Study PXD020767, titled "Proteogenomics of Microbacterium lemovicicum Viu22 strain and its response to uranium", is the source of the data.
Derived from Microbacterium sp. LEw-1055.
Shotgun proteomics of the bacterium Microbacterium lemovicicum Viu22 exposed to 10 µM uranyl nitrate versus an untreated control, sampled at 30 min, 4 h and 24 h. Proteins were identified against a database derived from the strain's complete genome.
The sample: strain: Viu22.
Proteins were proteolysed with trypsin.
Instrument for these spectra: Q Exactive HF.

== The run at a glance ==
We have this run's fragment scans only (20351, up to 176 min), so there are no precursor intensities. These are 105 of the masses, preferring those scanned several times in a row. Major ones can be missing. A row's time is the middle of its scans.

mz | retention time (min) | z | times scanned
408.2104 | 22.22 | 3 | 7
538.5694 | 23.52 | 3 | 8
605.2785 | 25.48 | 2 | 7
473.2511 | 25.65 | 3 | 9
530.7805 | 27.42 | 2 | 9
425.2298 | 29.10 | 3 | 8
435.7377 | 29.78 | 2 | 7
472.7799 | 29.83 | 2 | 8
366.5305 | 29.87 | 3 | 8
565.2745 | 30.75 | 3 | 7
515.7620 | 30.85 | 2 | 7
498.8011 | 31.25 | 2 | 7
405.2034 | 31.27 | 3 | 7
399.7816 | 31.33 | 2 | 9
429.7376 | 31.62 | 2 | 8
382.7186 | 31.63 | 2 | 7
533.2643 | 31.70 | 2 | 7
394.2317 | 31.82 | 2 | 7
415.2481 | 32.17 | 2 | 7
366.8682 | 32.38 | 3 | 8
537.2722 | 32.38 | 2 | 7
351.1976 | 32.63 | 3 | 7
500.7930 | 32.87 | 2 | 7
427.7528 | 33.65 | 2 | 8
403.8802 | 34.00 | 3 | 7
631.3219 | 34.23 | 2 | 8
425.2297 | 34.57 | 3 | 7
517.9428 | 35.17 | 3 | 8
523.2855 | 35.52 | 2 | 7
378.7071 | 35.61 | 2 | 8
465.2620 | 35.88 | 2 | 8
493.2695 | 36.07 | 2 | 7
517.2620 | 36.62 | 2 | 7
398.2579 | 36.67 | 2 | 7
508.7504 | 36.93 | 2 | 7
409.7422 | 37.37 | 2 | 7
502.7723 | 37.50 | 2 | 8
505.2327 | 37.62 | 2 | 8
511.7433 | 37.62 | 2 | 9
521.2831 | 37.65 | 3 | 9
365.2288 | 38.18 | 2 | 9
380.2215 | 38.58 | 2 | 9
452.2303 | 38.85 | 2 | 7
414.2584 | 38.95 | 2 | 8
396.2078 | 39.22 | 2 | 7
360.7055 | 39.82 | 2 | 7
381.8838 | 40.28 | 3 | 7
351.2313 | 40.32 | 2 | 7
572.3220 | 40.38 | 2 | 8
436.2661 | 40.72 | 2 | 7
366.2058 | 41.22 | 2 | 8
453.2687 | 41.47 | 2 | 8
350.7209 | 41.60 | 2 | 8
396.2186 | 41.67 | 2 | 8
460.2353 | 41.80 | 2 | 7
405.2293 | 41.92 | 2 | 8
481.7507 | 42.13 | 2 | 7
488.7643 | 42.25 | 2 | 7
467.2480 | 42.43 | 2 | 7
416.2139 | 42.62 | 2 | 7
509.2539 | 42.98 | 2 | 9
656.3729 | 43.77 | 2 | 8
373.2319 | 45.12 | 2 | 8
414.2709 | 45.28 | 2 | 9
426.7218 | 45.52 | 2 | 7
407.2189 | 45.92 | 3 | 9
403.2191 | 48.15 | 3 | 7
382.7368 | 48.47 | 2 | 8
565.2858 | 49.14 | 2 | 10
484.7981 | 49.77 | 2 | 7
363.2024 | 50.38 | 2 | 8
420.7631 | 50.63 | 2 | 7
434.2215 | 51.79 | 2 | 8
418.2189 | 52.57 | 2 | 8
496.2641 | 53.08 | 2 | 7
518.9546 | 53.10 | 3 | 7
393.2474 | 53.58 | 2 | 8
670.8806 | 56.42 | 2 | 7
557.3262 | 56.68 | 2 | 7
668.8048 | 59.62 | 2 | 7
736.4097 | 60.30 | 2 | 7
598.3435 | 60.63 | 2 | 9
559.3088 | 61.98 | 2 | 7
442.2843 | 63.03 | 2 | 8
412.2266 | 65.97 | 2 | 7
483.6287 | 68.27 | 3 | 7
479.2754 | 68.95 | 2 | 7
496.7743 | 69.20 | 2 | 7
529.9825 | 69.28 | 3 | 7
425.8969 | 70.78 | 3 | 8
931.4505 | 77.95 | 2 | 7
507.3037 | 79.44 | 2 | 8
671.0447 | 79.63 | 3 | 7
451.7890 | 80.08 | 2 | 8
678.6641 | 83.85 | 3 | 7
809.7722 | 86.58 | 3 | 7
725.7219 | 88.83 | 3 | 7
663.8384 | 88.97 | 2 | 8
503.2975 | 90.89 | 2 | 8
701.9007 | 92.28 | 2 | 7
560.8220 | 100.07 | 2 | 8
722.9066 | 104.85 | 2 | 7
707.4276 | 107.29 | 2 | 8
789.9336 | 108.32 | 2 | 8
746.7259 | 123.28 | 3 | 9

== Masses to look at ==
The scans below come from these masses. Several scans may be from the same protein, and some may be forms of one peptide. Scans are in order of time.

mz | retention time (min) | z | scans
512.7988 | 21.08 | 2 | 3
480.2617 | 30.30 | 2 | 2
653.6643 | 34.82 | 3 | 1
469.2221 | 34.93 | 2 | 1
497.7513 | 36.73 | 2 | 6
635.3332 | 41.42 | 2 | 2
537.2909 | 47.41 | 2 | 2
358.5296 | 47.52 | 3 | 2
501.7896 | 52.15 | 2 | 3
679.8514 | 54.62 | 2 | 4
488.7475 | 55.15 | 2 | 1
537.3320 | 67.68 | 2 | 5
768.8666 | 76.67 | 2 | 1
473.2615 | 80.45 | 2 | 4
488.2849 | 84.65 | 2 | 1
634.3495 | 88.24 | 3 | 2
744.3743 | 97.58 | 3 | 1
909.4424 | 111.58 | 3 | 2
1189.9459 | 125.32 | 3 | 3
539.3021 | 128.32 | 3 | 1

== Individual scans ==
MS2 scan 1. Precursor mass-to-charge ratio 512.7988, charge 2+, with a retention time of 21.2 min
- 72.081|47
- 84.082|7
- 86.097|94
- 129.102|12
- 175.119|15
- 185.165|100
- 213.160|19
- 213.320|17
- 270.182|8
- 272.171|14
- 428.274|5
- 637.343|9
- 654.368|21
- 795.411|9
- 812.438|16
ID: VIGTPERPR
How sure: high, 99%
Close rivals: none found
Marked peaks:
a(2)	185.17
immonium L/I	86.10
immonium V	72.08
y(5)	654.37
b(2)	213.16
y(7)	812.44
y(1)	175.12
y(2)	272.17
y(5)-NH3	637.34
y(7)-NH3	795.41
b(3)	270.18
y(3)	428.27

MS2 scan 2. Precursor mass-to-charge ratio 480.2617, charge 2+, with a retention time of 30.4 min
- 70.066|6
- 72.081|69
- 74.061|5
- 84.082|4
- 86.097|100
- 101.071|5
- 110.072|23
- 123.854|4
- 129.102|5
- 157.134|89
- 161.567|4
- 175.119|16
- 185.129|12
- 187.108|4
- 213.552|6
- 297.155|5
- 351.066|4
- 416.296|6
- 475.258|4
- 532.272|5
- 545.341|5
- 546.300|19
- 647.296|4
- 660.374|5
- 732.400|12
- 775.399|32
ID: ALDDELRK
How sure: high, 98%
Close rivals: none found
Marked peaks:
immonium L/I	86.10
a(2)	157.13
y(6)	775.40
b(2)	185.13
y(3)	416.30
y(5)	660.37
y(4)	545.34
y(1)-H2O	129.10
immonium K-NH3	84.08

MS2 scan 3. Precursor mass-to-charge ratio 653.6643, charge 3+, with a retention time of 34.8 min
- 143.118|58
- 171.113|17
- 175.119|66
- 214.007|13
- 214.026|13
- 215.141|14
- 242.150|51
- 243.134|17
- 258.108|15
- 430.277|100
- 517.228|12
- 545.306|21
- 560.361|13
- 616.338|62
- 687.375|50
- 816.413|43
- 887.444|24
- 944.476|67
ID: AGLEGSKEDKGAEAADAAIR
How sure: fairly high, 90%
Close rivals: none found
Marked peaks:
y(4)	430.28
y(10)	944.48
y(1)	175.12
y(6)	616.34
internal GL-CO	143.12
b(3)	242.15
y(7)	687.38
y(8)	816.41
y(9)	887.44
y(5)	545.31
internal GL	171.11
internal LE	243.13
internal GAE	258.11

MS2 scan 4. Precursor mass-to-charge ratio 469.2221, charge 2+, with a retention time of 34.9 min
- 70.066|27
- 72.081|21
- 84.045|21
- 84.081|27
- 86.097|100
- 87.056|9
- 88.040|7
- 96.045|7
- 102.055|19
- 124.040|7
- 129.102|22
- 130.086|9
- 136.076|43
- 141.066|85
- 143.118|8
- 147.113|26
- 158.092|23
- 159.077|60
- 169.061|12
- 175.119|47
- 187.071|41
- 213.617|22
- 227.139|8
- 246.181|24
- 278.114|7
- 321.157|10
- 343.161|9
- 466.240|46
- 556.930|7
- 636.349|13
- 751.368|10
ID: GEDGIGAYR
How sure: high, 98%
Close rivals: none found
Marked peaks:
immonium L/I	86.10
a(2)	159.08
y(1)	175.12
y(4)	466.24
immonium Y	136.08
b(2)	187.07
y(1)-NH3	158.09
immonium E-H2O	84.05
immonium E	102.06
y(6)	636.35
b(2)-H2O	169.06
y(7)	751.37
y(2)-NH3	321.16
internal DGIG	343.16
immonium D	88.04

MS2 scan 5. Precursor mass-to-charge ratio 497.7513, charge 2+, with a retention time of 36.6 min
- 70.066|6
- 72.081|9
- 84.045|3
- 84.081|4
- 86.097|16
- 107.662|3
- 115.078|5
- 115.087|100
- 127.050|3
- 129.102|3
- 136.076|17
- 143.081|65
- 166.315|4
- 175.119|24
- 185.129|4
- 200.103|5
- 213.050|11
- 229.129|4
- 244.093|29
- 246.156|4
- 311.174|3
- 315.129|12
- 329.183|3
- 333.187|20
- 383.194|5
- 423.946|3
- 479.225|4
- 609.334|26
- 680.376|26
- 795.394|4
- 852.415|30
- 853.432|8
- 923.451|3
ID: AAGDALYSAR
How sure: high, 99%
Close rivals: none found
Marked peaks:
a(2)	115.09
b(2)	143.08
y(8)	852.42
internal AGD	244.09
y(6)	680.38
y(5)	609.33
y(1)	175.12
y(3)	333.19
immonium Y	136.08
immonium L/I	86.10
b(4)	315.13
b(3)	200.10
y(2)-NH3	229.13
internal AL	185.13
y(7)	795.39
y(4)-NH3	479.23
y(2)	246.16
y(9)	923.45

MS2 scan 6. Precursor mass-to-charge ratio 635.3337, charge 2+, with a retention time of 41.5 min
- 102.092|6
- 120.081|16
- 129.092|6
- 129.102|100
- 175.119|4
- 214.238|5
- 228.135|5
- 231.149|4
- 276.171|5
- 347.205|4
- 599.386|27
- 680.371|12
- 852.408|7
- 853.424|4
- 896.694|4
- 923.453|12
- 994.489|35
Compared with scan 5, the neutral mass is about 275.16 Da heavier. The peaks in common include that scan's y(1), y(6), y(8) and y(9).
ID: FKAAGDALYSAR
How sure: fairly high, 90%
Close rivals: none found
Marked peaks:
y(10)	994.49
immonium F	120.08
y(6)	680.37
y(9)	923.45
y(8)	852.41
b(2)	276.17
b(3)	347.21
y(1)	175.12

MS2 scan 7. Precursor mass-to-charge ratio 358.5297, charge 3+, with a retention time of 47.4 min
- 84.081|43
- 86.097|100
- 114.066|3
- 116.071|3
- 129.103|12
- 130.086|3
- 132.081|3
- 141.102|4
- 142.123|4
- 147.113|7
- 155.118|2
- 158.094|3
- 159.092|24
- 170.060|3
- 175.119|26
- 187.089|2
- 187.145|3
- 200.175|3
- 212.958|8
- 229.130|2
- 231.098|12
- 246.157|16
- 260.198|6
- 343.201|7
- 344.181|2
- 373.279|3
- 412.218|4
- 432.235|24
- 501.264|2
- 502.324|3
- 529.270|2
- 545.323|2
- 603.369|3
ID: KVDDALWAR
How sure: high, 99%
Close rivals: none found
Marked peaks:
immonium L/I	86.10
immonium K-NH3	84.08
y(1)	175.12
y(3)	432.24
immonium W	159.09
y(2)	246.16
b(3)	343.20
y(1)-NH3	158.09
a(2)	200.18
y(2)-NH3	229.13
b(5)	529.27
y(4)	545.32

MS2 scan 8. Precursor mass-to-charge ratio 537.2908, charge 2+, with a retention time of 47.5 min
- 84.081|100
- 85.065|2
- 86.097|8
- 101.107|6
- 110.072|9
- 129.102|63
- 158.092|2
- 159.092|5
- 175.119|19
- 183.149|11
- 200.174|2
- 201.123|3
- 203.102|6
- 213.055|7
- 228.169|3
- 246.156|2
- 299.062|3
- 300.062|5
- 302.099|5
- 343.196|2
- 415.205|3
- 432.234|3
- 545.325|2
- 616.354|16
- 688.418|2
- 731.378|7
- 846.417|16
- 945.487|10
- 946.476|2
Same neutral mass as scan 7, at another charge and at about the same time. The peaks in common include that scan's b(3), y(1), y(2), y(3) and y(4).
ID: KVDDALWAR
How sure: high, 99%
Close rivals: none found
Marked peaks:
immonium K-NH3	84.08
y(1)	175.12
y(7)	846.42
y(5)	616.35
y(8)	945.49
immonium L/I	86.10
y(6)	731.38
a(1)	101.11
immonium W	159.09
internal DDA	302.10
y(3)	432.23
y(3)-NH3	415.21
b(2)	228.17
y(2)	246.16
y(1)-NH3	158.09
a(2)	200.17
b(3)	343.20
y(4)	545.33

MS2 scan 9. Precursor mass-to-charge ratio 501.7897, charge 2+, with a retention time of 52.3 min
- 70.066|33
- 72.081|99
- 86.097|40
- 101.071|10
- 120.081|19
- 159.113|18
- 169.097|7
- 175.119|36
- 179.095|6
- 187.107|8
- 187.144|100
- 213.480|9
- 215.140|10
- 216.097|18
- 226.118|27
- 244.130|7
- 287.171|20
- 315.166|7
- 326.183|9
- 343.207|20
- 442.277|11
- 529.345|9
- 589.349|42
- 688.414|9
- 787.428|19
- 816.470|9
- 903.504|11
ID: VSGAVFVPAR
How sure: high, 99%
Close rivals: none found
Marked peaks:
immonium V	72.08
y(5)	589.35
y(1)	175.12
immonium P	70.07
b(3)-H2O	226.12
a(4)	287.17
y(3)	343.21
immonium F	120.08
a(2)	159.11
internal SGA	216.10
y(4)	442.28
y(9)	903.50
y(8)	816.47
y(6)	688.41
y(3)-NH3	326.18
b(2)	187.11
b(2)-H2O	169.10
b(4)	315.17
b(3)	244.13

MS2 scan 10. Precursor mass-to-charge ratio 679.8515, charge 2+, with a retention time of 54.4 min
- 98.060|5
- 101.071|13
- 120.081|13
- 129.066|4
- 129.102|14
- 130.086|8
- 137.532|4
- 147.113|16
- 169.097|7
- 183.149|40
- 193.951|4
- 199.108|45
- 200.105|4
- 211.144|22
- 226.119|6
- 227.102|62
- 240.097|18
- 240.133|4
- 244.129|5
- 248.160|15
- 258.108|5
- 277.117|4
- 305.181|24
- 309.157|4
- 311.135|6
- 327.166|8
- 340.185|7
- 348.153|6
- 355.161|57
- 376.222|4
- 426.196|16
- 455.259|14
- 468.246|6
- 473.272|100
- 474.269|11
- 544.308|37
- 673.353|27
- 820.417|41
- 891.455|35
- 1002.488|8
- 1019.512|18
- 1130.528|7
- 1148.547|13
ID: LPEQAFEAPAGTK
How sure: high, 99%
Close rivals: none found
Marked peaks:
y(5)	473.27
internal PE	227.10
internal PEQ	355.16
internal PE-CO	199.11
y(8)	820.42
a(2)	183.15
y(6)	544.31
y(9)	891.46
y(7)	673.35
y(3)	305.18
b(2)	211.14
y(10)	1019.51
internal EQ-H2O	240.10
internal PEQA	426.20
y(1)	147.11
y(2)	248.16
y(5)-H2O	455.26
y(1)-H2O	129.10
immonium Q	101.07
immonium F	120.08
y(11)	1148.55
y(10)-NH3	1002.49
internal PAGT	327.17
y(1)-NH3	130.09
b(3)	340.19
internal AP	169.10
internal PAG	226.12
b(4)	468.25
internal AFE	348.15
internal EQ	258.11
internal AG	129.07
internal APA	240.13
internal FE	277.12
internal QA	200.11
y(4)	376.22

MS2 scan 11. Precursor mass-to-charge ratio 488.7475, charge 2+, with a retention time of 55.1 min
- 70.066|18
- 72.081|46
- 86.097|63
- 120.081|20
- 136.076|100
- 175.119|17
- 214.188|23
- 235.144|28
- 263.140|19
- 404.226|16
ID: VYYFGATR
How sure: fairly high, 90%
Close rivals: none found
Marked peaks:
immonium Y	136.08
immonium V	72.08
a(2)	235.14
immonium F	120.08
b(2)	263.14
y(1)	175.12
y(4)	404.23

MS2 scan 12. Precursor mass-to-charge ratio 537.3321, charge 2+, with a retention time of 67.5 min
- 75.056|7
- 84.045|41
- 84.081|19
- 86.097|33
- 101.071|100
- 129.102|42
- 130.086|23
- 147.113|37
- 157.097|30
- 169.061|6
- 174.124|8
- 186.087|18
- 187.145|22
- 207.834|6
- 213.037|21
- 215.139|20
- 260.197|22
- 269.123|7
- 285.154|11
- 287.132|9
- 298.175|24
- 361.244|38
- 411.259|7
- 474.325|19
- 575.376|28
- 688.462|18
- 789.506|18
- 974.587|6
ID: VGQTLTLTLK
How sure: high, 99%
Close rivals: none found
Marked peaks:
immonium Q	101.07
a(2)	129.10
immonium Q-NH3	84.05
y(3)	361.24
y(1)	147.11
immonium L/I	86.10
b(2)	157.10
y(5)	575.38
y(1)-NH3	130.09
internal TL-CO	187.15
y(2)	260.20
internal TL	215.14
immonium K-NH3	84.08
y(4)	474.33
y(6)	688.46
y(7)	789.51
internal GQ	186.09
b(3)	285.15
y(9)	974.59

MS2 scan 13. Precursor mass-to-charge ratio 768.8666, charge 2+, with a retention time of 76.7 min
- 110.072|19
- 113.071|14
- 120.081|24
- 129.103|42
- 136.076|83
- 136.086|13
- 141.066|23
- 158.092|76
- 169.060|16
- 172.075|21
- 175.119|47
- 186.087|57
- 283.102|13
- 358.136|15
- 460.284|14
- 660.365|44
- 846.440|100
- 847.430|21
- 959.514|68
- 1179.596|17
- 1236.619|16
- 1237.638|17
ID: NADGGYIADAETLAR
How sure: high, 99%
Close rivals: none found
Marked peaks:
immonium Y	136.08
a(2)	158.09
y(9)	959.51
b(2)	186.09
y(1)	175.12
y(6)	660.37
y(11)	1179.60
b(2)-NH3	169.06
y(12)	1236.62
b(4)	358.14
y(4)	460.28
b(3)-H2O	283.10

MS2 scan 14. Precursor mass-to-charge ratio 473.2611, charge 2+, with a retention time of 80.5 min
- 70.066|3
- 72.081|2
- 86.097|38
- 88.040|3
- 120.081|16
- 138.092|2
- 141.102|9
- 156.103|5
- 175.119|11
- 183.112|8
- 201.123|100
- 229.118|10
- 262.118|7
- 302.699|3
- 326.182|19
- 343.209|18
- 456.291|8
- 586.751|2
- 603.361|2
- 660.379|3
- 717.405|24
ID: DLGGFLPAR
How sure: high, 99%
Close rivals: none found
Marked peaks:
a(2)	201.12
immonium L/I	86.10
y(7)	717.41
y(3)-NH3	326.18
y(3)	343.21
immonium F	120.08
y(1)	175.12
b(2)	229.12
y(4)	456.29
internal GGF	262.12
immonium P	70.07
a(1)	88.04
y(6)	660.38
y(5)	603.36

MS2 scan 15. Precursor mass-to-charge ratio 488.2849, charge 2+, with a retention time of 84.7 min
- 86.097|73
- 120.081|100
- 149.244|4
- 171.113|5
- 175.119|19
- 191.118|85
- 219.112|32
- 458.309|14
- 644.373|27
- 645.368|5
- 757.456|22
ID: AFLGELGIR
How sure: high, 99%
Close rivals: none found
Marked peaks:
immonium F	120.08
a(2)	191.12
immonium L/I	86.10
b(2)	219.11
y(6)	644.37
y(7)	757.46
y(1)	175.12
y(4)	458.31
internal LG	171.11

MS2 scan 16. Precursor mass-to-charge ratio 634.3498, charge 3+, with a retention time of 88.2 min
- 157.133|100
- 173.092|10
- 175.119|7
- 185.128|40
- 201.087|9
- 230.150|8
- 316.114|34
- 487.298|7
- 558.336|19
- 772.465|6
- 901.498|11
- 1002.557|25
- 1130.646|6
ID: AIAEDVATKTETLAAQLR
How sure: fairly high, 90%
Close rivals: none found
Marked peaks:
a(2)	157.13
b(2)	185.13
internal AED	316.11
y(9)	1002.56
y(5)	558.34
y(8)	901.50
internal AT	173.09
internal AE	201.09
internal TK	230.15
y(1)	175.12
y(4)	487.30
y(10)	1130.65
y(7)	772.47

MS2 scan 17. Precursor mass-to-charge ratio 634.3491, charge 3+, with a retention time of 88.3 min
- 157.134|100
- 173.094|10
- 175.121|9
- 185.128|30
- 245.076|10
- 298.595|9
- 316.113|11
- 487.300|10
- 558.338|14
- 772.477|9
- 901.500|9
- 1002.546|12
The same precursor as scan 16 and at about the same time. Shared peaks include that scan's b(2), y(1), y(4), y(5), y(7), y(8) and y(9).
ID: AIAEDVATKTETLAAQLR
How sure: fairly high, 90%
Close rivals: none found
Marked peaks:
a(2)	157.13
b(2)	185.13
y(5)	558.34
y(9)	1002.55
internal AED	316.11
internal AT	173.09
y(4)	487.30
internal ED	245.08
y(1)	175.12
y(7)	772.48
y(8)	901.50

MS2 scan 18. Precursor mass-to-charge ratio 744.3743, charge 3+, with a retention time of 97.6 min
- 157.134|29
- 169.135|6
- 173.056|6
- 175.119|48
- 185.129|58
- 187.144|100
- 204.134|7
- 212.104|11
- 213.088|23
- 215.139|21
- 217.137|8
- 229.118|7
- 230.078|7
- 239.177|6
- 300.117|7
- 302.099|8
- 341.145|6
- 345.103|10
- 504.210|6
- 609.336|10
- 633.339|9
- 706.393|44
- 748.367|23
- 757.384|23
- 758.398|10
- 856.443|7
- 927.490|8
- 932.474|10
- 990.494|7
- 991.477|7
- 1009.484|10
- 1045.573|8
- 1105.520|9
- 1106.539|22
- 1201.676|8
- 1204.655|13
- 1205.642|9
ID: LRDTAEAVAAGADEIDMVIDR
How sure: fairly high, 90%
Close rivals: none found
Marked peaks:
y(1)	175.12
y(6)	748.37
b(7)	757.38
y(5)	633.34
y(9)	1105.52
b(9)	927.49
y(8)	990.49

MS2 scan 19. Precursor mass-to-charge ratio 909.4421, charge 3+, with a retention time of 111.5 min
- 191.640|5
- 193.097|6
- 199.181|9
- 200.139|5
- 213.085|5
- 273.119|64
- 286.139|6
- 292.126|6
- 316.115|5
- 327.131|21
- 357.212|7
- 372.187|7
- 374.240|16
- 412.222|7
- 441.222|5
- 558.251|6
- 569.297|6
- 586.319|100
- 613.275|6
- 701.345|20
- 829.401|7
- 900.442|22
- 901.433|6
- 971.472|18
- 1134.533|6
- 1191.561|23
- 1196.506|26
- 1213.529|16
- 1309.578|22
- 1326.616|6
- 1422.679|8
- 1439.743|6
ID: unassigned

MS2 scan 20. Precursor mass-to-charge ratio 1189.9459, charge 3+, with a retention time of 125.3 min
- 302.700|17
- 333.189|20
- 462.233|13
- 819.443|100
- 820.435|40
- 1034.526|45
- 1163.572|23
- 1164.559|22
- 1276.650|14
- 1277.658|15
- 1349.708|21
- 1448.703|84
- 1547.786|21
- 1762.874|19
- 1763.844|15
ID: LQATEEPRPDVIITEIGGTVGDIESQPFIESAR
How sure: fairly high, 90%
Close rivals: none found
Marked peaks:
y(7)	819.44
y(13)	1448.70
y(9)	1034.53
y(10)	1163.57
b(12)	1349.71
y(14)	1547.79
y(3)	333.19
y(17)	1762.87
y(11) M+1	1277.66
y(11)	1276.65
y(4)	462.23

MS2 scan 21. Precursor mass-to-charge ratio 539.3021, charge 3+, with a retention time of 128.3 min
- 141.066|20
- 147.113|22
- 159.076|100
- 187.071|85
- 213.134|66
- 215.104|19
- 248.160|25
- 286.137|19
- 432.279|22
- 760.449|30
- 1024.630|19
ID: DAVDAITAVASAVALTK
How sure: fairly high, 90%
Close rivals: none found
Marked peaks:
a(2)	159.08
b(2)	187.07
y(8)	760.45
y(2)	248.16
y(1)	147.11
y(4)	432.28
b(3)	286.14

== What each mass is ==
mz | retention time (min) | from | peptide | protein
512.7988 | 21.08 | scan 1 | VIGTPERPR | -
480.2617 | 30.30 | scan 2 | ALDDELRK | a variant or close relative of ATPase (A0A147F626)
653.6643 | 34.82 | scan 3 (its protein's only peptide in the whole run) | AGLEGSKEDKGAEAADAAIR | ribH (rests on one peptide)
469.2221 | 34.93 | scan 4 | GEDGIGAYR | ATPase (A0A147F626)
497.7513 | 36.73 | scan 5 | AAGDALYSAR | ATPase (A0A147F626)
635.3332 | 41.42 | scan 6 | FKAAGDALYSAR | ATPase (A0A147F626)
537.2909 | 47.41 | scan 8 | KVDDALWAR | ATPase (A0A147F626)
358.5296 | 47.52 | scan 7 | KVDDALWAR | ATPase (A0A147F626)
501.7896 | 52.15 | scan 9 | VSGAVFVPAR | -
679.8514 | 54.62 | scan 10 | LPEQAFEAPAGTK | -
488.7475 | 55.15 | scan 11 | VYYFGATR | -
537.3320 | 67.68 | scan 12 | VGQTLTLTLK | -
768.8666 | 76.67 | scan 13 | NADGGYIADAETLAR | purQ
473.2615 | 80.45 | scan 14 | DLGGFLPAR | -
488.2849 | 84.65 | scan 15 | AFLGELGIR | -
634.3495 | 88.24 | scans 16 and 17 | AIAEDVATKTETLAAQLR | -
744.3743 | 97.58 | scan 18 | LRDTAEAVAAGADEIDMVIDR | -
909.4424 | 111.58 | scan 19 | unknown | -
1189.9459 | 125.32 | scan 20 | LQATEEPRPDVIITEIGGTVGDIESQPFIESAR | -
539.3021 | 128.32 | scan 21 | DAVDAITAVASAVALTK | -

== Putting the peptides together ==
- Scans 2, 4, 5, 6, 7 and 8: 5 peptides of ATPase (RSA3_12130, A0A147F626, Microbacterium testaceum) or of its close relatives.